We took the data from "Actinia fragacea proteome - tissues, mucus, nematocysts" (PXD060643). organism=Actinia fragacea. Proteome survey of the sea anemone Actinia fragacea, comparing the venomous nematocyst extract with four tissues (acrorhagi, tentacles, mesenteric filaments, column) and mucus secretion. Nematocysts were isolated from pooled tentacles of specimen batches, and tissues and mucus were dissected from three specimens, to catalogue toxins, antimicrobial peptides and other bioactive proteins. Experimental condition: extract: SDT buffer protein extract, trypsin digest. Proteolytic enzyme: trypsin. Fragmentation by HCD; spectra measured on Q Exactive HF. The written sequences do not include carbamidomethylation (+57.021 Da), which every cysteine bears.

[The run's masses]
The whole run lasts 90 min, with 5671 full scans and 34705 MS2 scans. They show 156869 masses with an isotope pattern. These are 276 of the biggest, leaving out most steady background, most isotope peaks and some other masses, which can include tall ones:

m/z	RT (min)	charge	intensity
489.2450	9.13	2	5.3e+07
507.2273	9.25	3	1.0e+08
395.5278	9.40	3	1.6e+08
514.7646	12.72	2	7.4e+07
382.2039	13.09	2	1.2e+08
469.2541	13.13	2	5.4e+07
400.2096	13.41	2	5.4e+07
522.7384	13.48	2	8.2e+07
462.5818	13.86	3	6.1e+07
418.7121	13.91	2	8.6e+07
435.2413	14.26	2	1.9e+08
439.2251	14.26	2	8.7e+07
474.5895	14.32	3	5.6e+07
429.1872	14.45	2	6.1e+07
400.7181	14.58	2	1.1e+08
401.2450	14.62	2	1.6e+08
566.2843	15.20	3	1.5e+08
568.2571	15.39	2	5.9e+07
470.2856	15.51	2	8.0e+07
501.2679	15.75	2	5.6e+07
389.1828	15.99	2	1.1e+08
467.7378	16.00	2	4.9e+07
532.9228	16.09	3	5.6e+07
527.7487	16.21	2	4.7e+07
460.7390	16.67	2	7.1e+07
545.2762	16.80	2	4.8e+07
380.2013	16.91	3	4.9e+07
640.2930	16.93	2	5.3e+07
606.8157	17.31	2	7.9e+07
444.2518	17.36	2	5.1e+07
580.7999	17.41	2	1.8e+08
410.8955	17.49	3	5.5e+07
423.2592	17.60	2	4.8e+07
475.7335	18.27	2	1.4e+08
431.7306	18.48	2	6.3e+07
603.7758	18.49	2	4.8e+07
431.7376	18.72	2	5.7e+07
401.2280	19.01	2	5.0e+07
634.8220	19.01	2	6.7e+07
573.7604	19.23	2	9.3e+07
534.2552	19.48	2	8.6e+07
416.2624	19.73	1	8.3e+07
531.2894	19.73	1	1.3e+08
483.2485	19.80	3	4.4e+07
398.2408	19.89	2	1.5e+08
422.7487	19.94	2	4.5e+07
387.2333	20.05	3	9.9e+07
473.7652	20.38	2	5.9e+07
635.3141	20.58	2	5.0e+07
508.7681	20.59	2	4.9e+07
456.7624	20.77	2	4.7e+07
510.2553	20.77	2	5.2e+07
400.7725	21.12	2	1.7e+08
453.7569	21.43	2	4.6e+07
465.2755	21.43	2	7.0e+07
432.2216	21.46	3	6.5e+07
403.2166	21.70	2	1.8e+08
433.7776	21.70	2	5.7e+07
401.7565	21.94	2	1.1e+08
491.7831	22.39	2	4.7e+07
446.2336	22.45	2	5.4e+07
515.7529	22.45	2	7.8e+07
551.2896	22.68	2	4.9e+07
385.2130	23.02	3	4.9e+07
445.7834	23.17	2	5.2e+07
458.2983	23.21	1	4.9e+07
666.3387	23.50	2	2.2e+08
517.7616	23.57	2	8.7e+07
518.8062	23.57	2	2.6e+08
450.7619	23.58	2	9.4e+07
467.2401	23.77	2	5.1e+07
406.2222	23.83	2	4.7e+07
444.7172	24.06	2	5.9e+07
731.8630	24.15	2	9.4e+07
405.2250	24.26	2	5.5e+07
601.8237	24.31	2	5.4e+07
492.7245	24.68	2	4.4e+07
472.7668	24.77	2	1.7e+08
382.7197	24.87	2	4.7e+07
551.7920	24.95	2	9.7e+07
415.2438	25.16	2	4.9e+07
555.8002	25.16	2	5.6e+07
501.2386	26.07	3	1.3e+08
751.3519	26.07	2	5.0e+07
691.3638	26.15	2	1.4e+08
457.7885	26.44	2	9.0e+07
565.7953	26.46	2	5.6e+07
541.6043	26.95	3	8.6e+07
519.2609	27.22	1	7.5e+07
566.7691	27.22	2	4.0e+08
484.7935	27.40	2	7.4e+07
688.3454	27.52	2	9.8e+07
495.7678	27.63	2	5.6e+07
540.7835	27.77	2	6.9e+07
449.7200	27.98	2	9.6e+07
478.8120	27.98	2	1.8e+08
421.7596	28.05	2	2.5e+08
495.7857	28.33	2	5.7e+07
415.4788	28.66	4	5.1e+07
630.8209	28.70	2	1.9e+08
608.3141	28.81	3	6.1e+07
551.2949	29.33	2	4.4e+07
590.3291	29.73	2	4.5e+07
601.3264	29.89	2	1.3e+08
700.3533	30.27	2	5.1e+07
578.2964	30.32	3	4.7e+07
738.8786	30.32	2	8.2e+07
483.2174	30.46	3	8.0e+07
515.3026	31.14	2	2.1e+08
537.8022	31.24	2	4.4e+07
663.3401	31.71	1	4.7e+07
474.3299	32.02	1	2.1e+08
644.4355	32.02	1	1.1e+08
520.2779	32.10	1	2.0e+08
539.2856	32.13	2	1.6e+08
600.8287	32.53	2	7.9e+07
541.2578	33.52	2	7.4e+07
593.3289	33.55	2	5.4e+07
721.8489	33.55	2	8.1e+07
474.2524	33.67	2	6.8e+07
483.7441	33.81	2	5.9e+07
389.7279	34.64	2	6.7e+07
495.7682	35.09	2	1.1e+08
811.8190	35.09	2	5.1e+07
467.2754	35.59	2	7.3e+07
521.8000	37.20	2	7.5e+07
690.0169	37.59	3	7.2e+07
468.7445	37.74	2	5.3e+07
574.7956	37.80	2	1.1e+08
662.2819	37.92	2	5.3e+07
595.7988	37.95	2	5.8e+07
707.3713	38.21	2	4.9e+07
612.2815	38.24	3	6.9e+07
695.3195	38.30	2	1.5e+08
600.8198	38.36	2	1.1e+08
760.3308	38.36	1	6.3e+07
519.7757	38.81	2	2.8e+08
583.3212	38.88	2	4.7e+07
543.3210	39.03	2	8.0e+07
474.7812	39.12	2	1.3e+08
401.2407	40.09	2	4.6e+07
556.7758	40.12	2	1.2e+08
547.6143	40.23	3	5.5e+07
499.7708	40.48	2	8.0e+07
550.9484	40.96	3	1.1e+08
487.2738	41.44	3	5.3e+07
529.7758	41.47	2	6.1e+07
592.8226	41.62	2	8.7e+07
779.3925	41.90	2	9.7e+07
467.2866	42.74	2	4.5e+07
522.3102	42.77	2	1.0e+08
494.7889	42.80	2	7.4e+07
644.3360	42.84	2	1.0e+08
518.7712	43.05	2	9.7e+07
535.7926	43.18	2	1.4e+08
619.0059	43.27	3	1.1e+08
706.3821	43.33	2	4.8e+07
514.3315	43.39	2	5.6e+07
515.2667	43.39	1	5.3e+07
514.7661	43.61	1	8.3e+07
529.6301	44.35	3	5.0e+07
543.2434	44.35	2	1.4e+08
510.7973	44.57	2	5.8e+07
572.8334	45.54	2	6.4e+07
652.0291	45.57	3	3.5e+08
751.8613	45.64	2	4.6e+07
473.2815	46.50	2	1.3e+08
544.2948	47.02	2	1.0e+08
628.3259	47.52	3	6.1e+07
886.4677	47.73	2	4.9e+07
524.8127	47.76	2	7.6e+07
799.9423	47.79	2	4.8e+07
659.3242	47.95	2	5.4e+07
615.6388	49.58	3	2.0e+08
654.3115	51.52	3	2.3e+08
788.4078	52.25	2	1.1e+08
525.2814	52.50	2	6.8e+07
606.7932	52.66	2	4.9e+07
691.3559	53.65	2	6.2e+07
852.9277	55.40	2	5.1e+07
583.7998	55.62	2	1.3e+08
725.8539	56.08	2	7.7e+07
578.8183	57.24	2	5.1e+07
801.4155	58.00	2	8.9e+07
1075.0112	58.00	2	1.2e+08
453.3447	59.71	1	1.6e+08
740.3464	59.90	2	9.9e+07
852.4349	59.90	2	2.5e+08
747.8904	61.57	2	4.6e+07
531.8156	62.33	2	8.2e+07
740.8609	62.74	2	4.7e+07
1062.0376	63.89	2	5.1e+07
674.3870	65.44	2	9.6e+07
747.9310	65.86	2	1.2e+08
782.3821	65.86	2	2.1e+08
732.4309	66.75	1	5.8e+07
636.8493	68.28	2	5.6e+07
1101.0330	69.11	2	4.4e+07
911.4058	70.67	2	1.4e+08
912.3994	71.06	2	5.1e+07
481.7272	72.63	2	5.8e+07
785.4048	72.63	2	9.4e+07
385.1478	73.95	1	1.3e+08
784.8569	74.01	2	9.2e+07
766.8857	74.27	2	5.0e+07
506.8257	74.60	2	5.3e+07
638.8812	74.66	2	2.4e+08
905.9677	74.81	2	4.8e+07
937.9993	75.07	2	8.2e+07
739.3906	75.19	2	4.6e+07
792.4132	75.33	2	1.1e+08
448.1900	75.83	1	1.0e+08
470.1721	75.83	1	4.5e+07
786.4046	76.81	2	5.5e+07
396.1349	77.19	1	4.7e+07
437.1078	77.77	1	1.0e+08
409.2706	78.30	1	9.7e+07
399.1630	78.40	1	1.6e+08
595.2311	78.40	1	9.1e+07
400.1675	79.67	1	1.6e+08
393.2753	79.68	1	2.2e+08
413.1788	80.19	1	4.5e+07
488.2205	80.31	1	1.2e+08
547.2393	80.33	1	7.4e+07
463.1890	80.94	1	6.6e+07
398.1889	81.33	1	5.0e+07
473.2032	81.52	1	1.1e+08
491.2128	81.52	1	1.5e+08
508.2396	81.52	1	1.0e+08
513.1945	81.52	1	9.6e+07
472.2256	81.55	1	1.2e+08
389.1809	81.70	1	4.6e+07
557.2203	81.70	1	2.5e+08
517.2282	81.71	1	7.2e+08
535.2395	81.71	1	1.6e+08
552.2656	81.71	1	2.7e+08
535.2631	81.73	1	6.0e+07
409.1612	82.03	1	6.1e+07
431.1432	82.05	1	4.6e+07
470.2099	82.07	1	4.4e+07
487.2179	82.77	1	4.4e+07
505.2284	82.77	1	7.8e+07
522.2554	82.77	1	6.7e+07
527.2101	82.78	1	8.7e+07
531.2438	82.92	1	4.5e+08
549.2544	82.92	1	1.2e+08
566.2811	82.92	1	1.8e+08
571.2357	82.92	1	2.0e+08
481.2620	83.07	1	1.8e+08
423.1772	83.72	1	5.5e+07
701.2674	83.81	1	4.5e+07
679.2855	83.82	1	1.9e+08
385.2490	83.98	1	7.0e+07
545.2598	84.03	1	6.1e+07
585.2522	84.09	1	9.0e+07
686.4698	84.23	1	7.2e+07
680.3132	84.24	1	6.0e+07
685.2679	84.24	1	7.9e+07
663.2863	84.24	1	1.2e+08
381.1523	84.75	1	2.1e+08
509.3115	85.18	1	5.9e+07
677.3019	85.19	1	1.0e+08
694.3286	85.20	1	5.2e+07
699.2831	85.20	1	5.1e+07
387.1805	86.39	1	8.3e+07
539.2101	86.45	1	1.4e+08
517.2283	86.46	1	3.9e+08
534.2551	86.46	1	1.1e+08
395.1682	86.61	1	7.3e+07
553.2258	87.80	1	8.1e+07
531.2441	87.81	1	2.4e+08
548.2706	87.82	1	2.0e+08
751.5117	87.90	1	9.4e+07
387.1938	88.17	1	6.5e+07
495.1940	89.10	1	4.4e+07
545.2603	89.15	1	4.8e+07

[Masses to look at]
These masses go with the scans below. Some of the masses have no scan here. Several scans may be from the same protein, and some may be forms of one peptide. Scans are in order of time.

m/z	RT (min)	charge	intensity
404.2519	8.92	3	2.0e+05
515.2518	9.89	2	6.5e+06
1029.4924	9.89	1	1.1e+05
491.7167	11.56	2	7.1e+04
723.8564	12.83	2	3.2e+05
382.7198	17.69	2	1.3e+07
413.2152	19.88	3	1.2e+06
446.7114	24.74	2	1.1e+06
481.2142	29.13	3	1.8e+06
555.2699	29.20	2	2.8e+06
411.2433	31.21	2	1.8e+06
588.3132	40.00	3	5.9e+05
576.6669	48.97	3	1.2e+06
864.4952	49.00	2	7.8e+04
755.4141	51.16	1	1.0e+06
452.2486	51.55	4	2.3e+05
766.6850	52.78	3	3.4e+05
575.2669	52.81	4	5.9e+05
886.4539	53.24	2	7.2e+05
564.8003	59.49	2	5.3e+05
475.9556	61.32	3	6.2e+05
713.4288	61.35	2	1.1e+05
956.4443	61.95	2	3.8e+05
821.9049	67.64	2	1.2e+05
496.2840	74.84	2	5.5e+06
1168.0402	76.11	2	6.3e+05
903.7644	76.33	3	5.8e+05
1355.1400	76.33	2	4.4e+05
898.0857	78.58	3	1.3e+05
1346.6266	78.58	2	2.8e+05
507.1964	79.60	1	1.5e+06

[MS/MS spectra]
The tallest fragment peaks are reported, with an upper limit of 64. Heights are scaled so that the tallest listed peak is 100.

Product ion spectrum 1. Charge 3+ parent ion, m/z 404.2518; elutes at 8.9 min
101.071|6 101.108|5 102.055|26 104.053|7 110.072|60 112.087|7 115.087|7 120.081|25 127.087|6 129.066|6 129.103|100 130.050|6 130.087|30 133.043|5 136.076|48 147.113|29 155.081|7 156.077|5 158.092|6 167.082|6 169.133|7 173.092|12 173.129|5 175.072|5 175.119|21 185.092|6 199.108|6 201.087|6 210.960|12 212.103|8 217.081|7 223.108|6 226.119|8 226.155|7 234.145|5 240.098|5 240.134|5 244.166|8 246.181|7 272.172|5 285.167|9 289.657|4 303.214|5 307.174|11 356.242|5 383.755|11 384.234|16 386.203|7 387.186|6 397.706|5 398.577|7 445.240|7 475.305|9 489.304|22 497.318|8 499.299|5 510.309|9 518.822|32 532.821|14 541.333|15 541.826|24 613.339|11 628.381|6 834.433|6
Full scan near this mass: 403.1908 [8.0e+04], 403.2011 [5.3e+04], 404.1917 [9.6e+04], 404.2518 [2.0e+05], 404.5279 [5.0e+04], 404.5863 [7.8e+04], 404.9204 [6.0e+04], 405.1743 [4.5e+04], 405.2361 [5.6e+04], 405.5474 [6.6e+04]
Fragment assignments:
imm Q 101.071
imm K 101.108
imm R-NH3 112.087
y(1)-H2O 129.103
y(1)-NH3 130.087
y(1) 147.113
y(2) 234.145
b(2) 285.167
a(3) 356.242
b(6)++ 383.755
b(3) 384.234
p-NH3+++ 398.577
y(4) 445.240
b(8)++ 489.304
b(4) 497.318
y(9)-H2O++ 518.822
b(9)++ 532.821
Potential peptides:
1) RQVLIRPNSK [0.99]
From: 40S ribosomal protein S15a-like (LOC116303416, A0A6P8IRB2, Actinia tenebrosa)

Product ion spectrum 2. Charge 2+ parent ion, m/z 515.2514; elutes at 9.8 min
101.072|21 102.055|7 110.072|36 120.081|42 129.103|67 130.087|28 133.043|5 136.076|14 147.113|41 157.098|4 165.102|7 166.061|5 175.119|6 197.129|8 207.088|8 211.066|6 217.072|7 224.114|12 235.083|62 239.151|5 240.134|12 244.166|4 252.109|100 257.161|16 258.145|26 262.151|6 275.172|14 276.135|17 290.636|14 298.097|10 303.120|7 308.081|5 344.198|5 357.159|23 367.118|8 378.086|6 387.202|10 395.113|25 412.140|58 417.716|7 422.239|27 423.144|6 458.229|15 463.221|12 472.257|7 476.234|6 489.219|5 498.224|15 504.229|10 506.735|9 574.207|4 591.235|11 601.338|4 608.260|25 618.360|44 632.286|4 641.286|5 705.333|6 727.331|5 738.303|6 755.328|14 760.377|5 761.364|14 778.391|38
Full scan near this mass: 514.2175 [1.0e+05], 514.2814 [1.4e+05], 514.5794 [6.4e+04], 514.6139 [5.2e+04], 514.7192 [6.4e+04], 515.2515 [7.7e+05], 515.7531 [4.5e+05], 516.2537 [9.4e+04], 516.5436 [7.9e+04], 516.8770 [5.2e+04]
Fragment assignments:
imm Q 101.072
imm H 110.072
imm F 120.081
y(1)-H2O 129.103
y(1)-NH3 130.087
imm C(cam) 133.043
y(1) 147.113
int(PV) 197.129
a(2) 224.114
b(2)-NH3 235.083
b(2) 252.109
y(2)-H2O 257.161
y(2)-NH3 258.145
y(2) 275.172
int(FQ) 276.135
int(HC) 298.097
int(PVF) 344.198
int(CPV) 357.159
b(3)-NH3 395.113
b(3) 412.140
y(3) 422.239
y(7)++ 458.229
int(PVFQ) 472.257
int(CPVF) 504.229
p-NH3++ 506.735
b(5)-NH3 591.235
y(5)-NH3 601.338
b(5) 608.260
y(5) 618.360
a(6) 727.331
b(6)-NH3 738.303
b(6) 755.328
y(6)-NH3 761.364
y(6) 778.391
Potential peptides:
1) NHCPVFQK [0.99]
From: Uncharacterized protein LOC116290938 (LOC116290938, A0A6P8HMQ5, Actinia tenebrosa)

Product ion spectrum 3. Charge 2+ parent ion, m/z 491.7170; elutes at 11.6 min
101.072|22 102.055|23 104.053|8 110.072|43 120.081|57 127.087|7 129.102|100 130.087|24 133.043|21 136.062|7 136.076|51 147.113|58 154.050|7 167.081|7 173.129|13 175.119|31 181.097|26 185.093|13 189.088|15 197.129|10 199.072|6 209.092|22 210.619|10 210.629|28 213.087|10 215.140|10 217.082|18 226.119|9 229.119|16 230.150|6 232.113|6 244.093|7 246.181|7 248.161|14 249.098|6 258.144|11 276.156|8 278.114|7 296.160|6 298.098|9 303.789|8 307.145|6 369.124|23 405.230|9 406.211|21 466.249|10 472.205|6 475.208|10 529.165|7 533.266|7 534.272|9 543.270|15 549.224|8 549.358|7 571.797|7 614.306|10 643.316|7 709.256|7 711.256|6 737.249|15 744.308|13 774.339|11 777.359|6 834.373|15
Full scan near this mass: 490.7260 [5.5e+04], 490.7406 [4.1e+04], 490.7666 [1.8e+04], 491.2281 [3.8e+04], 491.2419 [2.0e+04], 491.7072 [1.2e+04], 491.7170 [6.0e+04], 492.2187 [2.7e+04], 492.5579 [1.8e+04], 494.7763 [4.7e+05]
Fragment assignments:
imm Q 101.072
imm H 110.072
y(1)-H2O 129.102
y(1)-NH3 130.087
imm C(cam) 133.043
y(1) 147.113
a(2) 181.097
b(2) 209.092
y(2) 246.181
b(3) 369.124
y(3) 406.211
int(CAHC) 529.165
y(4) 543.270
y(5) 614.306
a(6) 709.256
b(6) 737.249
y(6) 774.339
Potential peptides:
1) [-17.0265]-QPCAHCVK [0.99]
From: dCMP deaminase (LOC116299601, A0A6P8IAD1, Actinia tenebrosa)

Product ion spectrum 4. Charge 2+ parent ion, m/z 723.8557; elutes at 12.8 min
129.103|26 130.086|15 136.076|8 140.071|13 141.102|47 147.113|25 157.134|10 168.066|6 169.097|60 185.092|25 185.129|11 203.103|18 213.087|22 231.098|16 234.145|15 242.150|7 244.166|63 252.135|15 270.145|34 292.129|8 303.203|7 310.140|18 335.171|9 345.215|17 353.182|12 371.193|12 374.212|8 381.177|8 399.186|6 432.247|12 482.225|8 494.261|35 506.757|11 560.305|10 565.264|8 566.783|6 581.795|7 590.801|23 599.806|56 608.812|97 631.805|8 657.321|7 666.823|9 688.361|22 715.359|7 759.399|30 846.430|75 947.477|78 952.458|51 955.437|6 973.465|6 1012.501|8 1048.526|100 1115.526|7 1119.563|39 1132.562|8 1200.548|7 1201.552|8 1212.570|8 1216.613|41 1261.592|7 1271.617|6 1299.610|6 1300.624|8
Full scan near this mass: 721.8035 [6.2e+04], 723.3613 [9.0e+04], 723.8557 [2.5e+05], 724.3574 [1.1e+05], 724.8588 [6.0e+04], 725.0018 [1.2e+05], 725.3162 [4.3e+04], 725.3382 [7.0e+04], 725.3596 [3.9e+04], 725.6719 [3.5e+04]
Fragment assignments:
y(1)-H2O 129.103
y(1)-NH3 130.086
int(PA-CO) 141.102
y(1) 147.113
int(PA) 169.097
a(2) 203.103
b(2)-H2O 213.087
b(2) 231.098
y(2) 244.166
int(TPA-H2O) 252.135
int(TPA) 270.145
b(3)-H2O 310.140
y(3) 345.215
y(7)-H2O++ 371.193
b(4)-H2O 381.177
b(4) 399.186
y(4) 432.247
b(5)-H2O 482.225
y(5) 560.305
y(12)-H2O++ 599.806
y(12)++ 608.812
y(6) 688.361
y(7) 759.399
y(8) 846.430
y(9) 947.477
y(10) 1048.526
y(11) 1119.563
y(12) 1216.613
Potential peptides:
1) ETPATTSAQQSTPK [0.99]
From: Ataxin-2 homolog isoform X1 (LOC116288778, A0A6P8H899, Actinia tenebrosa)

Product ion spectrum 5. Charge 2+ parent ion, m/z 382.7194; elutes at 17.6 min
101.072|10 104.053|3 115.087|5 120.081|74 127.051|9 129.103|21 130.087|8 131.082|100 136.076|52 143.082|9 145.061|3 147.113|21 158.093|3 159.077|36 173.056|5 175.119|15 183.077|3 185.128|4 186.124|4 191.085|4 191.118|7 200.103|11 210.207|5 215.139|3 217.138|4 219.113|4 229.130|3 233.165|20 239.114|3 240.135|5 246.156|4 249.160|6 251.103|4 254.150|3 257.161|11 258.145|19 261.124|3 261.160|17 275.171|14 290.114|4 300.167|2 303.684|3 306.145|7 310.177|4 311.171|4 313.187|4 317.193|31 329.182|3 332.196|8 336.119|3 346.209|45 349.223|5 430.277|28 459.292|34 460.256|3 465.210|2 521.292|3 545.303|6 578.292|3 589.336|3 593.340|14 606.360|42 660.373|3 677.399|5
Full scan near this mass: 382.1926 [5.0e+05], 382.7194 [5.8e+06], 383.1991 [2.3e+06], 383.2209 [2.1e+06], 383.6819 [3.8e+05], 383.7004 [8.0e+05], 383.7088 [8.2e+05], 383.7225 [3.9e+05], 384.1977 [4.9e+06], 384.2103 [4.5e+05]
Fragment assignments:
imm Q 101.072
imm F 120.081
y(1)-H2O 129.103
y(1)-NH3 130.087
a(2) 131.082
y(1) 147.113
b(2) 159.077
int(LA) 185.128
int(AQ) 200.103
int(FL-CO) 233.165
y(2)-H2O 257.161
y(2)-NH3 258.145
int(FL) 261.160
y(2) 275.171
y(5)++ 303.684
b(3) 306.145
int(LAQ) 313.187
y(3)-NH3 329.182
y(6)++ 332.196
y(3) 346.209
y(4) 459.292
int(FLAQ) 460.256
y(5)-NH3 589.336
y(5) 606.360
Potential peptides:
1) TGFLAQK [0.70]
2) TGFLQAK [0.05]
These differ by one swap of neighbours.

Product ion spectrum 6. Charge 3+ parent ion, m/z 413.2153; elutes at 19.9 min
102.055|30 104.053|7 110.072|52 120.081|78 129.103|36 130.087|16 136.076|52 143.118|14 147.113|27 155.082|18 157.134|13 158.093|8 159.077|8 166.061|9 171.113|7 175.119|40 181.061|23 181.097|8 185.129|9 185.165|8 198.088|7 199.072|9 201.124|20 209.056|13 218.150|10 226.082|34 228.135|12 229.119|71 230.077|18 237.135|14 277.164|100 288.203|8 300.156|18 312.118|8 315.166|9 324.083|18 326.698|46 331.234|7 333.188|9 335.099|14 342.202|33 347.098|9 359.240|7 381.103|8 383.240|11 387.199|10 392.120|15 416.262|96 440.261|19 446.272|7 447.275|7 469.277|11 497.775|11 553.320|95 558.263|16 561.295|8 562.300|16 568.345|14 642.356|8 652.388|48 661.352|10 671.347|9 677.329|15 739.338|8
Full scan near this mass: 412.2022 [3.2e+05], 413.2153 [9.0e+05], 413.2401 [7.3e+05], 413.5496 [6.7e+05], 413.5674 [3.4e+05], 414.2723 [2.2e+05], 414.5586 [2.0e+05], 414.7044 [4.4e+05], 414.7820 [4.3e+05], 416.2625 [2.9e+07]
Fragment assignments:
a(1) 102.055
imm H 110.072
int(GI-CO) 143.118
int(AI-CO) 157.134
y(1)-NH3 158.093
int(GI) 171.113
y(1) 175.119
int(AI) 185.129
b(2)-H2O 226.082
int(GGI) 228.135
int(ND) 230.077
int(VH) 237.135
y(5)++ 277.164
y(2) 288.203
y(6)++ 326.698
y(3) 359.240
y(7)++ 383.240
y(4) 416.262
y(9)++ 440.261
y(10)++ 497.775
y(5) 553.320
y(6) 652.388
Potential peptides:
1) ENDGGIVHGAIR [0.99]
From: dCMP deaminase (LOC116299601, A0A6P8IAD1, Actinia tenebrosa)

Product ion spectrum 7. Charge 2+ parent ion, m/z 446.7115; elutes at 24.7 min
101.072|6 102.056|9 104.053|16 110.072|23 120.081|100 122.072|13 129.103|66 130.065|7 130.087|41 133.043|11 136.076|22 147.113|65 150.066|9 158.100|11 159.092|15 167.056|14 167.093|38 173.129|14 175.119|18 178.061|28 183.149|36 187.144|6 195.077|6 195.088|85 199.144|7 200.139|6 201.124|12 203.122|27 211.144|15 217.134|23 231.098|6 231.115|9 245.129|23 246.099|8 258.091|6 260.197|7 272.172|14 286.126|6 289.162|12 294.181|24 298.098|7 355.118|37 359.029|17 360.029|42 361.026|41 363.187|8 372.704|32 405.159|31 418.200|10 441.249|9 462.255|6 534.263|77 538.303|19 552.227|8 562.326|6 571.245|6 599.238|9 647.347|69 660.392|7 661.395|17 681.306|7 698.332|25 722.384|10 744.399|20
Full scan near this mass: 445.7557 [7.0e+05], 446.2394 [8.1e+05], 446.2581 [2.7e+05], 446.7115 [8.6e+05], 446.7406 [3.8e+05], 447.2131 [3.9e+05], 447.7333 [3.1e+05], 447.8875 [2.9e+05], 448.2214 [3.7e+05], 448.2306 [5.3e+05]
Fragment assignments:
imm H 110.072
imm F 120.081
y(1)-H2O 129.103
y(1)-NH3 130.087
imm C(cam) 133.043
y(1) 147.113
a(2) 167.093
b(2) 195.088
y(2) 294.181
b(3) 355.118
int(CPF) 405.159
y(6)++ 418.200
y(3) 441.249
y(4) 538.303
int(CPFF) 552.227
a(5) 571.245
b(5) 599.238
y(5)-NH3 681.306
y(5) 698.332
Potential peptides:
1) GHCPFFK [0.99]
From: Uncharacterized protein LOC116290938 (LOC116290938, A0A6P8HMQ5, Actinia tenebrosa)

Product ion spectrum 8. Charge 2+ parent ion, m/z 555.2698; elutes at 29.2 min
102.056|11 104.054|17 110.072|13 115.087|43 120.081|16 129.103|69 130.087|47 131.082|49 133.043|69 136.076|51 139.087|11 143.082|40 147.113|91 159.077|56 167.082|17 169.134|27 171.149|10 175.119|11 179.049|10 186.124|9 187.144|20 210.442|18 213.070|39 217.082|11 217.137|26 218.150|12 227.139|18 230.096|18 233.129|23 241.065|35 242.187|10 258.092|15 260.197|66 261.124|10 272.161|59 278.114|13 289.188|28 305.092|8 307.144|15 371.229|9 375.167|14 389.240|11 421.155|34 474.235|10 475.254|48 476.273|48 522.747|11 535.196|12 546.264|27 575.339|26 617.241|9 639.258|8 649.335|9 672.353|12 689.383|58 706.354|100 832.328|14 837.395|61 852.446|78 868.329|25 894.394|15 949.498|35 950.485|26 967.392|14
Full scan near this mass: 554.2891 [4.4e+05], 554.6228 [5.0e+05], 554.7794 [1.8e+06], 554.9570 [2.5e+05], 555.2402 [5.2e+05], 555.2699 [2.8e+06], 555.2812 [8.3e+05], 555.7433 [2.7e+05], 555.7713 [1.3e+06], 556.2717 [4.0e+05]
Fragment assignments:
imm E 102.056
y(1)-H2O 129.103
y(1)-NH3 130.087
a(1) 133.043
imm Y 136.076
y(1) 147.113
int(SE) 217.082
a(2) 230.096
int(PY-CO) 233.129
y(2)-H2O 242.187
b(2) 258.092
y(2) 260.197
int(PY) 261.124
int(YN) 278.114
y(3)-H2O 371.229
int(PYN) 375.167
y(3) 389.240
b(3) 421.155
int(PYNV) 474.235
y(8)++ 475.254
y(4) 476.273
b(4) 535.196
p-H2O++ 546.264
y(5) 575.339
b(5)-NH3 617.241
y(6)-NH3 672.353
y(6) 689.383
b(7)-H2O 832.328
y(7) 852.446
y(8) 949.498
Potential peptides:
1) CPYNVSELK [0.99]
From: Uncharacterized protein LOC116290938 (LOC116290938, A0A6P8HMQ5, Actinia tenebrosa)

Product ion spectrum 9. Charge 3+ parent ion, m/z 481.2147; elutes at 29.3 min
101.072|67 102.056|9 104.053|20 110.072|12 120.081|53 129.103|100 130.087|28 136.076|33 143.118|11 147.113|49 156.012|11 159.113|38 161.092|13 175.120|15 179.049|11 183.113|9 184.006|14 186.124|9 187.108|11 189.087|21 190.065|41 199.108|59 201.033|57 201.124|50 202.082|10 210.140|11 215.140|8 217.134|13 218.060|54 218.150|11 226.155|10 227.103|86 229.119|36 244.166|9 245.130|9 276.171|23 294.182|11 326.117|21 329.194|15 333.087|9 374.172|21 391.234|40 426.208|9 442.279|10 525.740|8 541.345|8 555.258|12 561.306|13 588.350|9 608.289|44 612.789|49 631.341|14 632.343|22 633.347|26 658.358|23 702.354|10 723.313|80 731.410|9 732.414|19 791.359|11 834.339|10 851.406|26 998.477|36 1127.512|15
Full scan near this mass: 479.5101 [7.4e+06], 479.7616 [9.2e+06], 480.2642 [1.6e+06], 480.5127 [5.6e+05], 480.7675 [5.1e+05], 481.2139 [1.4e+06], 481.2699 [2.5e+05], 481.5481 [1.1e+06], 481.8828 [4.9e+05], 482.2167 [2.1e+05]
Fragment assignments:
imm E 102.056
imm F 120.081
y(1)-H2O 129.103
y(1)-NH3 130.087
y(1) 147.113
a(2) 190.065
b(2) 218.060
y(2)-H2O 276.171
y(2) 294.182
int(DGC) 333.087
int(PEF) 374.172
y(3) 391.234
y(7)++ 426.208
y(9)-H2O++ 555.258
y(5) 608.289
y(10)++ 612.789
y(6) 723.313
b(7) 834.339
y(7) 851.406
y(8) 998.477
y(9) 1127.512
Potential peptides:
1) GCPEFKDGCPFK [0.99]
From: a variant or close relative of Uncharacterized protein LOC116290938 (LOC116290938, A0A6P8HMQ5, Actinia tenebrosa)

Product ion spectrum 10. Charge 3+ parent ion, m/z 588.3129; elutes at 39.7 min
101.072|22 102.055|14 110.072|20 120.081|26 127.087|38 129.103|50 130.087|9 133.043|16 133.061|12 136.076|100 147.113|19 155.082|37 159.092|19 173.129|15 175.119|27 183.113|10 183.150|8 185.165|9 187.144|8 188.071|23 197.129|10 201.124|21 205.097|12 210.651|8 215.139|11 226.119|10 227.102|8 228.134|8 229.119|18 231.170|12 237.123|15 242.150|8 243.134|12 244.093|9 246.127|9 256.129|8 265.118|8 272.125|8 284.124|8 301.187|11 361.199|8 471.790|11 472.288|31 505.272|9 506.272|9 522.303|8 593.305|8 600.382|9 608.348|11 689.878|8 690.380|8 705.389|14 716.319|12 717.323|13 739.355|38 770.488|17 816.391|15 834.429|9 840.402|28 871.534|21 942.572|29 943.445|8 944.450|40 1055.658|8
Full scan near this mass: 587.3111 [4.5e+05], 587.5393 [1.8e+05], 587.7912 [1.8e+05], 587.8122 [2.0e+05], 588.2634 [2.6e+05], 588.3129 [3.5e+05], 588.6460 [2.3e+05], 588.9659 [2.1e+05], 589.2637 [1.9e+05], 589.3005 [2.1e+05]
Fragment assignments: -
Potential peptides: none found

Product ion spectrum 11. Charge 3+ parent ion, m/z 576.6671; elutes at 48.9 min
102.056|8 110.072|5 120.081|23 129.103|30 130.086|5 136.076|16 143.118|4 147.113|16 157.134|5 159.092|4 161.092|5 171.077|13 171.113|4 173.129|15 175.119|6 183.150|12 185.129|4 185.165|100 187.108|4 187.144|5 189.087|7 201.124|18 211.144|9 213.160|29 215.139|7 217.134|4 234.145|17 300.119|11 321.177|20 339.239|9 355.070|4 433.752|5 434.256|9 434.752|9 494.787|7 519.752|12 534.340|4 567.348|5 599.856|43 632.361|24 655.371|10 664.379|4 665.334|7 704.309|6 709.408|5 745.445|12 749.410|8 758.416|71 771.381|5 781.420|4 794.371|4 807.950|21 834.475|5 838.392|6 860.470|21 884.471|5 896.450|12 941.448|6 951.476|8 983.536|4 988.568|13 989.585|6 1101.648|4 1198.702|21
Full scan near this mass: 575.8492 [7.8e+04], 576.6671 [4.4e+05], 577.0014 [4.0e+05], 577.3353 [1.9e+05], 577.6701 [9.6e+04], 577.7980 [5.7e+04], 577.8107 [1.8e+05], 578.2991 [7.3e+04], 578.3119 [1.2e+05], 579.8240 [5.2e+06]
Fragment assignments:
imm E 102.056
y(1)-H2O 129.103
y(1)-NH3 130.086
y(1) 147.113
y(3)++ 161.092
int(ST-H2O) 171.077
int(LS-CO) 173.129
int(PL-CO) 183.150
a(2) 185.165
int(VS) 187.108
int(TL-CO) 187.144
int(ST) 189.087
int(LS) 201.124
int(PL) 211.144
b(2) 213.160
int(TL) 215.139
y(2) 234.145
y(3) 321.177
int(PLK) 339.239
y(9)++ 494.787
int(PLKDL) 567.348
y(11)++ 599.856
y(6) 632.361
y(12)-H2O++ 655.371
y(12)++ 664.379
y(7) 745.445
y(14)-H2O++ 749.410
y(14)++ 758.416
y(15)++ 807.950
y(8) 860.470
b(9) 983.536
y(9) 988.568
y(10) 1101.648
y(11) 1198.702
Potential peptides:
1) IVSTEPLKDLPTLSSK [0.99]
From: Dynactin subunit 3-like isoform X1 (LOC116286714, A0A6P8H9J6, Actinia tenebrosa)

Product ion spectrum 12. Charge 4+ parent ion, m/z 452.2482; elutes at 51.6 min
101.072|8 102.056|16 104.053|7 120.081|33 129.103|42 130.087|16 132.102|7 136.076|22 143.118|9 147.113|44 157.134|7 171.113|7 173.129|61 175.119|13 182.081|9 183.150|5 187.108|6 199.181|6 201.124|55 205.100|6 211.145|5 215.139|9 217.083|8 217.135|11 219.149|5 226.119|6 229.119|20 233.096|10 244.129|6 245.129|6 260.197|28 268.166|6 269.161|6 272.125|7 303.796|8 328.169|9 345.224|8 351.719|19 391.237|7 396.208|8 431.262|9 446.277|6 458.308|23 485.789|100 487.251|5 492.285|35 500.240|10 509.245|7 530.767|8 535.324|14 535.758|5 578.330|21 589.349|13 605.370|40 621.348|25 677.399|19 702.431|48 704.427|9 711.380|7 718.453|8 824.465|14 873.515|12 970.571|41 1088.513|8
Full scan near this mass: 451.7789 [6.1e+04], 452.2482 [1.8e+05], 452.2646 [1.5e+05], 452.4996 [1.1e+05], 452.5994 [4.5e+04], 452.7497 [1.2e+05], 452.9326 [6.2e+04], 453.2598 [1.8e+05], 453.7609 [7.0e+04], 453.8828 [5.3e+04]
Fragment assignments:
imm E 102.056
imm M 104.053
y(1)-H2O 129.103
y(1)-NH3 130.087
y(1) 147.113
b(2)-H2O 226.119
b(2) 244.129
y(2) 260.197
y(3) 391.237
b(4) 487.251
y(4) 492.285
b(10)-H2O++ 500.240
b(10)++ 509.245
b(11)-H2O++ 535.758
y(5) 605.370
y(6) 718.453
b(11) 1088.513
Potential peptides:
1) KDDKVGASESALLTMLK [0.99]
From: 60S acidic ribosomal protein P0 (LOC116299765, A0A6P8IEL0, Actinia tenebrosa)
Further peaks fit a co-eluting peptide: VGDIPGIKEWIK (3+, m/z 452.26): b(3) 272.125, y(3) 446.277, y(7) 873.515, y(8) 970.571

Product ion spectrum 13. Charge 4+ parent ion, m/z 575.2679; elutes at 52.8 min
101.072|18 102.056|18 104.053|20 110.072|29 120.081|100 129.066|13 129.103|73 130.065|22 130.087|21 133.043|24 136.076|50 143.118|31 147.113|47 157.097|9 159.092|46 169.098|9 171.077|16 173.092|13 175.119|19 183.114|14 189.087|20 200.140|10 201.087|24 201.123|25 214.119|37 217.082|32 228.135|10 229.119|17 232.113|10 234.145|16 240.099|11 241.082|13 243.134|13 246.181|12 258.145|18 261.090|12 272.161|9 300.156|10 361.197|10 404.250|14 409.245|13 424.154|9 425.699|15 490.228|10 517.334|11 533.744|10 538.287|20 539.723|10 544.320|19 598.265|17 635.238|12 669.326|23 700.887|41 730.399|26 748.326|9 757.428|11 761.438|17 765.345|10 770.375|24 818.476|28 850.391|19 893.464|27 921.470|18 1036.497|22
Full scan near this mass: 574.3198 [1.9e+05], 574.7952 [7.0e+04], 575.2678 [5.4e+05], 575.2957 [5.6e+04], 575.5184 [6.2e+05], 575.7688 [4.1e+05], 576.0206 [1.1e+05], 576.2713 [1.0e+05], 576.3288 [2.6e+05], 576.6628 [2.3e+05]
Fragment assignments:
imm E 102.056
imm M 104.053
imm H 110.072
imm F 120.081
y(1)-H2O 129.103
y(1)-NH3 130.087
imm Y 136.076
y(1) 147.113
imm W 159.092
a(2) 189.087
b(2) 217.082
y(2) 246.181
y(3) 409.245
int(MEY) 424.154
b(9)++ 490.228
b(10)++ 533.744
y(4) 538.287
b(11)++ 598.265
y(5) 669.326
y(6) 770.375
Potential peptides:
1) TDGDDKPIHSEWFTMEYVK [0.99]
From: Uncharacterized protein LOC116290938 (LOC116290938, A0A6P8HMQ5, Actinia tenebrosa)

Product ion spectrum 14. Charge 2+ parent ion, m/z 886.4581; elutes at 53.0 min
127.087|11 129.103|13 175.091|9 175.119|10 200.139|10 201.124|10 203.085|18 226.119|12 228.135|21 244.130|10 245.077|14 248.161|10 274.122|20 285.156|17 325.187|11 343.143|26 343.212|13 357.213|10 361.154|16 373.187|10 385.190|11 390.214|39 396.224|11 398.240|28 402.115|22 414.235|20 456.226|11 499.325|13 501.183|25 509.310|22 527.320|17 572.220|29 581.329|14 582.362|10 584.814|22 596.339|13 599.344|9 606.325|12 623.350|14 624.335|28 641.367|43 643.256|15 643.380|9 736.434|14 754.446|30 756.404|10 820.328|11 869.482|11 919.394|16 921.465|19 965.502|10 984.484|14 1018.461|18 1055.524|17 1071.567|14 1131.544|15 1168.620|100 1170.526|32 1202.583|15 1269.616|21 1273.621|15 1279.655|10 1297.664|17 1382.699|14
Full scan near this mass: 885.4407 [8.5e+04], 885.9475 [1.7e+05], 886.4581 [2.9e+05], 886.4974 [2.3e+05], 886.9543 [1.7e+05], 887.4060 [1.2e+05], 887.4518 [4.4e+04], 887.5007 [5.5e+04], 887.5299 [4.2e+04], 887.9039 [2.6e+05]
Fragment assignments: -
Potential peptides: no peptide assigned

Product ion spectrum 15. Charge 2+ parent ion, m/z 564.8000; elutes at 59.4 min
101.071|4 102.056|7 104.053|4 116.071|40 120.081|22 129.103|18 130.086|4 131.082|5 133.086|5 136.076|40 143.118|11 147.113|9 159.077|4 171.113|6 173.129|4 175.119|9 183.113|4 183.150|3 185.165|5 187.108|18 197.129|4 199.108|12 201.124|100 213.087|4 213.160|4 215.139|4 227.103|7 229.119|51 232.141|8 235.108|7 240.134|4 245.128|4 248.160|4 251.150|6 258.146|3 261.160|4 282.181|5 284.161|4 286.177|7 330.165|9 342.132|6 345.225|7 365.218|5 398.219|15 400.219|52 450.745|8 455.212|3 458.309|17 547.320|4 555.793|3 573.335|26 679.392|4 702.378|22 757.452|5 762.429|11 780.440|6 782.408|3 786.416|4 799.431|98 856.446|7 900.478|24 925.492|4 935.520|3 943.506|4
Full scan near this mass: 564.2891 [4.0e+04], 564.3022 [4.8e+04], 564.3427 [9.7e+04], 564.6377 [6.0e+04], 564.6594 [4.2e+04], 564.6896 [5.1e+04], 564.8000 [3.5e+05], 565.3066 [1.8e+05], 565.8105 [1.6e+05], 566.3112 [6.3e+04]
Fragment assignments:
imm E 102.056
int(LG-CO) 143.118
int(LG) 171.113
y(1) 175.119
int(IT-H2O) 197.129
int(TP) 199.108
a(2) 201.124
int(IT) 215.139
int(PE) 227.103
b(2) 229.119
y(2) 232.141
b(3) 330.165
int(PED) 342.132
y(3) 345.225
y(7)++ 400.219
y(8)++ 450.745
int(PEDL) 455.212
y(4) 458.309
p-H2O++ 555.793
y(5) 573.335
y(6) 702.378
y(7)-NH3 782.408
y(7) 799.431
y(8) 900.478
Potential peptides:
1) DITPEDLLGR [0.99]
From: 60S acidic ribosomal protein P0 (LOC116299765, A0A6P8IEL0, Actinia tenebrosa)

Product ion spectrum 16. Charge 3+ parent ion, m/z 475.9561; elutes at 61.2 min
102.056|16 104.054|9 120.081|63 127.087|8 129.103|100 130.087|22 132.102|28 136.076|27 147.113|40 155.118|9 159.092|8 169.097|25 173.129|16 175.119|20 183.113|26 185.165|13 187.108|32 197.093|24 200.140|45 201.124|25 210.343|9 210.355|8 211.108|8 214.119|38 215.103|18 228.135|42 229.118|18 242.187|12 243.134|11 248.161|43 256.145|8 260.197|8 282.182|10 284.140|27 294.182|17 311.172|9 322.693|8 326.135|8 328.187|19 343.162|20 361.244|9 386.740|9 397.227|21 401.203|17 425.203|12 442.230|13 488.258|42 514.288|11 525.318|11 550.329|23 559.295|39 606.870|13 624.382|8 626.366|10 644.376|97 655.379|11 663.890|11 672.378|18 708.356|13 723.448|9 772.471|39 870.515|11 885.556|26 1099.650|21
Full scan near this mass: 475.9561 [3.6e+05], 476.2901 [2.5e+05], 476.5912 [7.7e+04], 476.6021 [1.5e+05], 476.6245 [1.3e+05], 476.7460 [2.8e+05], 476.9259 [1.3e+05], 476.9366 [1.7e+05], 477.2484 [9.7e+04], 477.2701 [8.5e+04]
Fragment assignments:
y(1)-H2O 129.103
y(1)-NH3 130.087
y(1) 147.113
imm W 159.092
b(2)-NH3 197.093
b(2) 214.119
y(2) 248.161
y(5)++ 322.693
int(LDV) 328.187
int(NLD) 343.162
y(3) 361.244
y(6)++ 386.740
b(4)-NH3 425.203
b(4) 442.230
int(LKPW) 525.318
y(9)++ 550.329
y(10)++ 606.870
y(5)-H2O 626.366
y(5) 644.376
y(11)-NH3++ 655.379
y(11)++ 663.890
y(6) 772.471
y(7) 885.556
y(9) 1099.650
Potential peptides:
1) VNLDVLKPWITK [0.99]
From: Serine/arginine repetitive matrix protein 1 (LOC116302289, A0A6P8IKF5, Actinia tenebrosa)

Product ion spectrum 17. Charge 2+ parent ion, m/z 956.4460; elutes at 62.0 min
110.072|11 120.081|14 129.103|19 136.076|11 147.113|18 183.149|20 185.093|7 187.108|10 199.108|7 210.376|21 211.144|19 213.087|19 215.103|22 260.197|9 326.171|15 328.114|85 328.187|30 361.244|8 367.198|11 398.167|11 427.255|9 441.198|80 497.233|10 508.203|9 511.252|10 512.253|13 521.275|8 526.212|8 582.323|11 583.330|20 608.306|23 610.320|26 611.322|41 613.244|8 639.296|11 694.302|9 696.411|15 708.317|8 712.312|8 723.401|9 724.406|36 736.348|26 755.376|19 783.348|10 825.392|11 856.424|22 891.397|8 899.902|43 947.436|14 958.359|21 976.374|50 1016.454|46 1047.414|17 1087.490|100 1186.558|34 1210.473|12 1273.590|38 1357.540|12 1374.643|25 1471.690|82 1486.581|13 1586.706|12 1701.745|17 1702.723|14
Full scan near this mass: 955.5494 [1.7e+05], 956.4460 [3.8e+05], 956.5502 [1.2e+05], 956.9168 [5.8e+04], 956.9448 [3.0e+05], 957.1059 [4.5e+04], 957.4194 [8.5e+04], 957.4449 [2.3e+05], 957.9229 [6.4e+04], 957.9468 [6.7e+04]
Fragment assignments:
imm F 120.081
y(1)-H2O 129.103
y(1) 147.113
a(2) 183.149
int(PD-CO) 185.093
int(SV) 187.108
int(PT) 199.108
b(2) 211.144
int(PD) 213.087
y(2) 260.197
b(3) 326.171
int(PDD) 328.114
y(3) 361.244
b(4) 441.198
y(4) 521.275
int(PDDPT) 526.212
y(5) 608.306
int(PDDPTS) 613.244
b(6) 639.296
b(7)-H2O 708.317
y(13)++ 736.348
y(6) 755.376
b(8) 825.392
y(7) 856.424
y(16)-NH3++ 891.397
y(16)++ 899.902
p-H2O++ 947.436
y(8) 1016.454
y(9) 1087.490
y(10) 1186.558
y(11) 1273.590
y(12) 1374.643
y(13) 1471.690
y(14) 1586.706
y(15) 1701.745
Potential peptides:
1) LPDDPTSVACTFSCTLK [0.99]
From: Coatomer subunit gamma (LOC116298365, A0A6P8I446, Actinia tenebrosa)

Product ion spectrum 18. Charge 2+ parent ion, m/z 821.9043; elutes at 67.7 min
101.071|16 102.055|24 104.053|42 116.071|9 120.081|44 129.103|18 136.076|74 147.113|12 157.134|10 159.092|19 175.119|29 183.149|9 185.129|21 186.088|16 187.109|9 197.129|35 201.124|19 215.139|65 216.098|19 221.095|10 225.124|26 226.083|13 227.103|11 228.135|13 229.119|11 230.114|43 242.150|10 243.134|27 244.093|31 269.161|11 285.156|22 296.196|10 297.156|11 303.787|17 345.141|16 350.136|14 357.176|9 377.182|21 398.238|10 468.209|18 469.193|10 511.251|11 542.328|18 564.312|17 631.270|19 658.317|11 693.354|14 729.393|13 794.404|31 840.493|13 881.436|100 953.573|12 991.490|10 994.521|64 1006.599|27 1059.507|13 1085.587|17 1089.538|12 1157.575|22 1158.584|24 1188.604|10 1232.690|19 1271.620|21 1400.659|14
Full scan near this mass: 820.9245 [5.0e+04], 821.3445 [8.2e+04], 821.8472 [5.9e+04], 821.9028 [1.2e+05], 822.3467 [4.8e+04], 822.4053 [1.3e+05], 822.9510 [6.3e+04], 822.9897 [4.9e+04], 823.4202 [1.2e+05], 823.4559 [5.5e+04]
Fragment assignments:
a(1) 102.055
imm F 120.081
imm Y 136.076
y(1) 175.119
int(LS) 201.124
a(2) 215.139
int(EN-CO) 216.098
b(2)-H2O 225.124
int(EN-H2O) 226.083
b(2) 243.134
int(EN) 244.093
int(LEN) 357.176
b(4)-H2O 468.209
b(4)-NH3 469.193
y(4) 564.312
b(5)-H2O 631.270
y(5) 693.354
y(6) 794.404
y(7) 881.436
y(8) 994.521
y(9) 1157.575
y(9) 13C 1158.584
y(10) 1271.620
y(11) 1400.659
Potential peptides:
1) ELENYLSTEFLER [0.99]
From: Dynactin subunit 3-like isoform X1 (LOC116286714, A0A6P8H9J6, Actinia tenebrosa)

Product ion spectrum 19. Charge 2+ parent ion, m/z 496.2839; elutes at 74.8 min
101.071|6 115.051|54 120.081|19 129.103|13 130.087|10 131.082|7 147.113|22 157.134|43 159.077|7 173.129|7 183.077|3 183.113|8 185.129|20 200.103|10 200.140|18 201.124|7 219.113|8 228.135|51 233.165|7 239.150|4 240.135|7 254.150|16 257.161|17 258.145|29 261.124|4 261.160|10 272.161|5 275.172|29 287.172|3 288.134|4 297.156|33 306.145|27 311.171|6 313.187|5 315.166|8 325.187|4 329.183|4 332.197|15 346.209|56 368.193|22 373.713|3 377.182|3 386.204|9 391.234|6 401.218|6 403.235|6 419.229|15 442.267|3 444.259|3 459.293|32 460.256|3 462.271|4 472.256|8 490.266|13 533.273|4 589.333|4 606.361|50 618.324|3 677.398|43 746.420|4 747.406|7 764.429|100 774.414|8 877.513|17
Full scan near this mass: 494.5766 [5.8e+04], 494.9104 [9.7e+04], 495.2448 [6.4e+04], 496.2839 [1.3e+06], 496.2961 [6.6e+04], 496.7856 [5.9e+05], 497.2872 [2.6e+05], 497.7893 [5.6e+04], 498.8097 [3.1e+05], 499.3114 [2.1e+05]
Fragment assignments:
imm Q 101.071
imm F 120.081
y(1)-H2O 129.103
y(1)-NH3 130.087
int(TG-CO) 131.082
y(1) 147.113
int(TG) 159.077
int(QA) 200.103
a(2) 200.140
y(2)-NH3 201.124
b(2) 228.135
int(FL-CO) 233.165
int(ITG-H2O) 254.150
int(FL) 261.160
int(ITG) 272.161
int(TGF-H2O) 288.134
int(TGF) 306.145
b(3)-H2O 311.171
int(LQA) 313.187
b(3) 329.183
y(6)++ 332.197
y(3) 346.209
b(4)-H2O 368.193
y(7)-H2O++ 373.713
b(4) 386.204
int(ITGF) 419.229
y(4)-NH3 442.267
y(4) 459.293
int(FLQA) 460.256
b(5) 533.273
y(5)-NH3 589.333
y(5) 606.361
y(7)-H2O 746.420
y(7)-NH3 747.406
y(7) 764.429
b(7) 774.414
y(8) 877.513
Potential peptides:
1) NITGFLQAK [0.99]
From: Serine/arginine repetitive matrix protein 1 (LOC116302289, A0A6P8IKF5, Actinia tenebrosa)

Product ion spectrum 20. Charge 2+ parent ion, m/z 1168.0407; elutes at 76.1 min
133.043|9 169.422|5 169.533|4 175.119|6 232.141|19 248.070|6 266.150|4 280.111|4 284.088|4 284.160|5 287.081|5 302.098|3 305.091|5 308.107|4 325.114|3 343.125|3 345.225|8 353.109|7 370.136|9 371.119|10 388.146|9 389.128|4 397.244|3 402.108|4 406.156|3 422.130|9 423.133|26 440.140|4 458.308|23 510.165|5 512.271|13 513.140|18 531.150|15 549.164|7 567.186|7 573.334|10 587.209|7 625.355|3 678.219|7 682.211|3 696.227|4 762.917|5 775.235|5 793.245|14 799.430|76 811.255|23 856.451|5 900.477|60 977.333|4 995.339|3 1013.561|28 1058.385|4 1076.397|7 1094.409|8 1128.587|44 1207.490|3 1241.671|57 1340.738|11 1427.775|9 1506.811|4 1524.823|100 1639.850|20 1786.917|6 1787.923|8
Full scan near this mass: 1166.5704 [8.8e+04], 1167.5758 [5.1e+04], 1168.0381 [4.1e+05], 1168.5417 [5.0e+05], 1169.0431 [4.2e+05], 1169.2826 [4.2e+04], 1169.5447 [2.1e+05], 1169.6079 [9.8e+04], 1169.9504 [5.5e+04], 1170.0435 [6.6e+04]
Against scan 15, this peptide measures about 1206.48 Da heavier. The peaks in common include scan 15's y(1), y(2), y(3), y(4), y(5), y(7) and y(8).
Fragment assignments:
imm C(cam) 133.043
y(1) 175.119
y(2) 232.141
int(SC) 248.070
int(PSV-H2O) 266.150
int(CF-CO) 280.111
b(3)-H2O 284.088
int(PSV) 284.160
int(GSC-H2O) 287.081
b(3) 302.098
int(GSC) 305.091
int(CF) 308.107
y(3) 345.225
b(4)-H2O 371.119
b(4) 389.128
int(PSVL) 397.244
int(CFD) 423.133
y(4) 458.308
int(SCFD) 510.165
int(PSVLD) 512.271
b(5)-H2O 531.150
b(5) 549.164
y(5) 573.334
int(PSVLDI) 625.355
b(6)-H2O 678.219
b(6) 696.227
y(14)++ 762.917
b(7)-H2O 793.245
y(7) 799.430
b(7) 811.255
y(8) 900.477
b(9)-H2O 977.333
b(9) 995.339
y(9) 1013.561
b(10)-H2O 1076.397
b(10) 1094.409
y(10) 1128.587
b(11) 1207.490
y(11) 1241.671
y(12) 1340.738
y(13) 1427.775
y(14)-H2O 1506.811
y(14) 1524.823
y(15) 1639.850
y(16) 1786.917
y(16) 13C 1787.923
Potential peptides:
1) EDGSCFDPSVLDITPEDLLGR [0.99]
From: 60S acidic ribosomal protein P0 (LOC116299765, A0A6P8IEL0, Actinia tenebrosa)

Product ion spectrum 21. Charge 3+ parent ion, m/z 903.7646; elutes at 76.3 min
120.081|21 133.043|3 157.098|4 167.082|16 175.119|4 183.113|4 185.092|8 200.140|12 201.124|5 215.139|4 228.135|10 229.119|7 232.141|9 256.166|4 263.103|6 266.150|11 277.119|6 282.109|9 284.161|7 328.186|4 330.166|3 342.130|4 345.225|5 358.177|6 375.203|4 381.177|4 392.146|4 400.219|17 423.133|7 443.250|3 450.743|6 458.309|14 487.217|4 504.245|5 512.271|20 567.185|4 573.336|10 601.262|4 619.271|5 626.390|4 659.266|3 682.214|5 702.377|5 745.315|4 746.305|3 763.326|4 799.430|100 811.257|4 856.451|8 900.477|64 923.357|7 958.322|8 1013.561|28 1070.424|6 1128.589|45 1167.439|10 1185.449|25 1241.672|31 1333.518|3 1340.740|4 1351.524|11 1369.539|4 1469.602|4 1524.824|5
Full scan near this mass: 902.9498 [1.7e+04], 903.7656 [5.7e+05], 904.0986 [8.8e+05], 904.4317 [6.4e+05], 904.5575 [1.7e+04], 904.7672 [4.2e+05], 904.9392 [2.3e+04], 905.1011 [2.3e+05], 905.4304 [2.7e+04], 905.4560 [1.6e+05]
Against scan 20, the neutral mass is about 374.21 Da heavier. Shared peaks include scan 20's y(5), y(7), y(8), y(9), y(10), y(11), y(12) and y(14). Shifted by that mass: scan 20's b(4) to 763.326 (b(7) here), b(5) to 923.357 (b(8) here), b(6) to 1070.424 (b(9) here), b(7) to 1185.449 (b(10) here), b(9) to 1369.539 (b(12) here).
Fragment assignments:
imm F 120.081
imm C(cam) 133.043
int(PS-CO) 157.098
int(PS-H2O) 167.082
y(1) 175.119
int(PS) 185.092
a(2) 200.140
int(LD-CO) 201.124
int(IT) 215.139
b(2) 228.135
int(LD) 229.119
y(2) 232.141
int(FD) 263.103
int(PSV-H2O) 266.150
int(FE) 277.119
int(PSV) 284.161
int(VLD) 328.186
int(DIT) 330.166
int(PED) 342.130
y(3) 345.225
b(3)-NH3 358.177
b(3) 375.203
int(FED) 392.146
y(7)++ 400.219
int(CFD) 423.133
int(LDIT) 443.250
y(8)++ 450.743
y(4) 458.309
b(4)-NH3 487.217
b(4) 504.245
int(PSVLD) 512.271
y(5) 573.336
b(5)-H2O 601.262
b(5) 619.271
b(6)-NH3 659.266
y(6) 702.377
b(7)-H2O 745.315
b(7)-NH3 746.305
b(7) 763.326
y(7) 799.430
y(8) 900.477
b(8) 923.357
y(9) 1013.561
b(9) 1070.424
y(10) 1128.589
b(10)-H2O 1167.439
b(10) 1185.449
y(11) 1241.672
y(12) 1340.740
b(12)-H2O 1351.524
b(12) 1369.539
y(14) 1524.824
Potential peptides:
1) QVFEDGSCFDPSVLDITPEDLLGR [0.99]
From: 60S acidic ribosomal protein P0 (LOC116299765, A0A6P8IEL0, Actinia tenebrosa)

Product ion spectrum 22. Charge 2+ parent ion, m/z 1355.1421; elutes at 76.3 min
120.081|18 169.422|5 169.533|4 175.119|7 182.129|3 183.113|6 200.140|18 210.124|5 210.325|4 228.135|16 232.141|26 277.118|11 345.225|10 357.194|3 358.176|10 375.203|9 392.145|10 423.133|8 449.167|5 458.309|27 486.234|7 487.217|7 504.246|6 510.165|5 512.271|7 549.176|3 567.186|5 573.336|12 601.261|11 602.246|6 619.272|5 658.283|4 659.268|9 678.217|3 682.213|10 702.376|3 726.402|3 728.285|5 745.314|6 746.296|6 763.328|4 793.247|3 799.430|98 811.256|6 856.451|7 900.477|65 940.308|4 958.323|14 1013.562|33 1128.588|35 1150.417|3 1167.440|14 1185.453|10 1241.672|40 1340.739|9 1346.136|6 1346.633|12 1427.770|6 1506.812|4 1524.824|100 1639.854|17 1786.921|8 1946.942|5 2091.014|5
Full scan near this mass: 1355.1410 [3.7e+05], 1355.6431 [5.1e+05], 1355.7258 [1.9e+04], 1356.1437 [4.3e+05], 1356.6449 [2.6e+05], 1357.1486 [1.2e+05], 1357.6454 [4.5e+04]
The same neutral mass as scan 21, at another charge and at about the same time. Recurring here: that scan's y(6), y(7), y(8), y(9), y(10), y(11), y(12) and y(14).
Fragment assignments:
imm F 120.081
y(1) 175.119
a(2) 200.140
b(2)-H2O 210.124
b(2) 228.135
y(2) 232.141
int(FE) 277.118
y(3) 345.225
b(3)-H2O 357.194
b(3)-NH3 358.176
b(3) 375.203
int(FED) 392.145
int(CFD) 423.133
int(FEDG) 449.167
y(4) 458.309
b(4)-H2O 486.234
b(4)-NH3 487.217
b(4) 504.246
int(SCFD) 510.165
int(PSVLD) 512.271
y(5) 573.336
b(5)-H2O 601.261
b(5)-NH3 602.246
b(5) 619.272
b(6)-H2O 658.283
b(6)-NH3 659.268
y(6) 702.376
b(7)-H2O 745.314
b(7)-NH3 746.296
b(7) 763.328
y(7) 799.430
y(8) 900.477
y(9) 1013.562
y(10) 1128.588
b(10)-H2O 1167.440
b(10) 1185.453
y(11) 1241.672
y(12) 1340.739
p-H2O++ 1346.136
p-NH3++ 1346.633
y(13) 1427.770
y(14)-H2O 1506.812
y(14) 1524.824
y(15) 1639.854
y(16) 1786.921
y(17) 1946.942
y(19) 2091.014
Potential peptides:
1) QVFEDGSCFDPSVLDITPEDLLGR [0.99]
From: 60S acidic ribosomal protein P0 (LOC116299765, A0A6P8IEL0, Actinia tenebrosa)

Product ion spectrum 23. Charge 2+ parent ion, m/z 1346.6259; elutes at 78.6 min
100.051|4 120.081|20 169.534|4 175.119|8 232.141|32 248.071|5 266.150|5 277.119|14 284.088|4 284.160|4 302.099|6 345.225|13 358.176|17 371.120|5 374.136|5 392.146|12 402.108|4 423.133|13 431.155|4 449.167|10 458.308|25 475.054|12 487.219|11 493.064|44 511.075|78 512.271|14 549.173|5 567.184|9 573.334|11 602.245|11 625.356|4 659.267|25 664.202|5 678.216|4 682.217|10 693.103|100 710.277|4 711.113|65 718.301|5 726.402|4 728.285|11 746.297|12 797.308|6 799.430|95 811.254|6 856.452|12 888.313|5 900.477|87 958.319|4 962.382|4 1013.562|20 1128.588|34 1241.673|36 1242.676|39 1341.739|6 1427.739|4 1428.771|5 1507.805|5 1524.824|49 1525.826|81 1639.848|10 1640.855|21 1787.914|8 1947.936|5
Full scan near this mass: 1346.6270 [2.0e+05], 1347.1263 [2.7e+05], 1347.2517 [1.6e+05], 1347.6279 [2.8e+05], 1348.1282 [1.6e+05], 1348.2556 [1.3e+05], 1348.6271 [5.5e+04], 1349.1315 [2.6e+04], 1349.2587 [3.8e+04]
Relative to scan 22, this peptide measures about 17.03 Da lighter. Recurring here: that scan's y(5), y(7), y(8), y(9), y(10), y(11), y(14) and y(15). Shifted by that mass: scan 22's b(3) to 358.176, b(4) to 487.219, b(5) to 602.245, b(7) to 746.297.
Fragment assignments:
imm F 120.081
y(1) 175.119
y(2) 232.141
int(SC) 248.071
int(PSV-H2O) 266.150
int(FE) 277.119
int(EDG-H2O) 284.088
int(PSV) 284.160
int(EDG) 302.099
y(3) 345.225
b(3) 358.176
int(FED-H2O) 374.136
int(FED) 392.146
int(CFD) 423.133
int(FEDG) 449.167
y(4) 458.308
b(4) 487.219
int(PSVLD) 512.271
y(5) 573.334
b(5) 602.245
int(PSVLDI) 625.356
b(6) 659.267
a(7) 718.301
b(7)-H2O 728.285
b(7) 746.297
y(7) 799.430
b(8)-H2O 888.313
y(8) 900.477
y(9) 1013.562
y(10) 1128.588
y(11) 1241.673
y(11) 13C 1242.676
y(14)-NH3 1507.805
y(14) 1524.824
y(14) 13C 1525.826
y(15) 1639.848
Potential peptides:
1) [-17.0265]-QVFEDGSCFDPSVLDITPEDLLGR [0.99]
From: 60S acidic ribosomal protein P0 (LOC116299765, A0A6P8IEL0, Actinia tenebrosa)

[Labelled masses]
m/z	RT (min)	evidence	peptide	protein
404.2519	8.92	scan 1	RQVLIRPNSK	40S ribosomal protein S15a-like (A0A6P8IRB2)
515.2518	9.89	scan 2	NHCPVFQK	Uncharacterized protein LOC116290938 (A0A6P8HMQ5)
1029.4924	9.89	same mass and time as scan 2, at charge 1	NHCPVFQK	Uncharacterized protein LOC116290938 (A0A6P8HMQ5)
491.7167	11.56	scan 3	[-17.0265]-QPCAHCVK	dCMP deaminase (A0A6P8IAD1)
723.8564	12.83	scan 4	ETPATTSAQQSTPK	Ataxin-2 homolog isoform X1 (A0A6P8H899)
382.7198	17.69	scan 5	TGFLAQK (uncertain)	-
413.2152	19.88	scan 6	ENDGGIVHGAIR	dCMP deaminase (A0A6P8IAD1)
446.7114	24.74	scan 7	GHCPFFK	Uncharacterized protein LOC116290938 (A0A6P8HMQ5)
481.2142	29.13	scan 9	GCPEFKDGCPFK	a variant or close relative of Uncharacterized protein LOC116290938 (A0A6P8HMQ5)
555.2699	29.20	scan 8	CPYNVSELK	Uncharacterized protein LOC116290938 (A0A6P8HMQ5)
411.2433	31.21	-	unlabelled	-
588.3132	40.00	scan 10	unlabelled	-
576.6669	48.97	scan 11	IVSTEPLKDLPTLSSK	Dynactin subunit 3-like isoform X1 (A0A6P8H9J6)
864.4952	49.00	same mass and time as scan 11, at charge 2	IVSTEPLKDLPTLSSK	Dynactin subunit 3-like isoform X1 (A0A6P8H9J6)
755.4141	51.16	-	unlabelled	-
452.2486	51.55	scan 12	KDDKVGASESALLTMLK	60S acidic ribosomal protein P0 (A0A6P8IEL0)
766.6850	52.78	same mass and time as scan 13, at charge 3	TDGDDKPIHSEWFTMEYVK	Uncharacterized protein LOC116290938 (A0A6P8HMQ5)
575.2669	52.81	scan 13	TDGDDKPIHSEWFTMEYVK	Uncharacterized protein LOC116290938 (A0A6P8HMQ5)
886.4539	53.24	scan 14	unlabelled	-
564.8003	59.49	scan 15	DITPEDLLGR	60S acidic ribosomal protein P0 (A0A6P8IEL0)
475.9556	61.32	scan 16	VNLDVLKPWITK	Serine/arginine repetitive matrix protein 1 (A0A6P8IKF5)
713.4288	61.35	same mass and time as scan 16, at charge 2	VNLDVLKPWITK	Serine/arginine repetitive matrix protein 1 (A0A6P8IKF5)
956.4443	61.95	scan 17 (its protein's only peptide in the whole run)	LPDDPTSVACTFSCTLK	Coatomer subunit gamma (A0A6P8I446) (rests on one peptide)
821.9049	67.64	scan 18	ELENYLSTEFLER	Dynactin subunit 3-like isoform X1 (A0A6P8H9J6)
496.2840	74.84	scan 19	NITGFLQAK	Serine/arginine repetitive matrix protein 1 (A0A6P8IKF5)
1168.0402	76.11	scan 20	EDGSCFDPSVLDITPEDLLGR	60S acidic ribosomal protein P0 (A0A6P8IEL0)
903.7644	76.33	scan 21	QVFEDGSCFDPSVLDITPEDLLGR	60S acidic ribosomal protein P0 (A0A6P8IEL0)
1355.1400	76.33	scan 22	QVFEDGSCFDPSVLDITPEDLLGR	60S acidic ribosomal protein P0 (A0A6P8IEL0)
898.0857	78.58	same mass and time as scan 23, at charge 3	[-17.0265]-QVFEDGSCFDPSVLDITPEDLLGR	60S acidic ribosomal protein P0 (A0A6P8IEL0)
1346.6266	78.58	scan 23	[-17.0265]-QVFEDGSCFDPSVLDITPEDLLGR	60S acidic ribosomal protein P0 (A0A6P8IEL0)
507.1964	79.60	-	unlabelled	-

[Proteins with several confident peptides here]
- Scans 2, 7, 8, 9 and 13: 5 peptides of Uncharacterized protein LOC116290938 (LOC116290938, A0A6P8HMQ5, Actinia tenebrosa) or of its close relatives.
- Scans 3 and 6: 2 peptides of dCMP deaminase (LOC116299601, A0A6P8IAD1, Actinia tenebrosa). These scans cover residues 70-81 and 100-107 of its 411 residues.
- Scans 11 and 18: 2 peptides of Dynactin subunit 3-like isoform X1 (LOC116286714, A0A6P8H9J6, Actinia tenebrosa). These scans cover residues 68-80 and 115-130 of its 190 residues.
- Scans 12, 15, 20, 21, 22 and 23: 4 peptides of 60S acidic ribosomal protein P0 (LOC116299765, A0A6P8IEL0, Actinia tenebrosa). These scans cover residues 163-179 and 191-214 of its 317 residues.
- Scans 16 and 19: 2 peptides of Serine/arginine repetitive matrix protein 1 (LOC116302289, A0A6P8IKF5, Actinia tenebrosa). These scans cover residues 44-55 and 90-98 of its 1340 residues.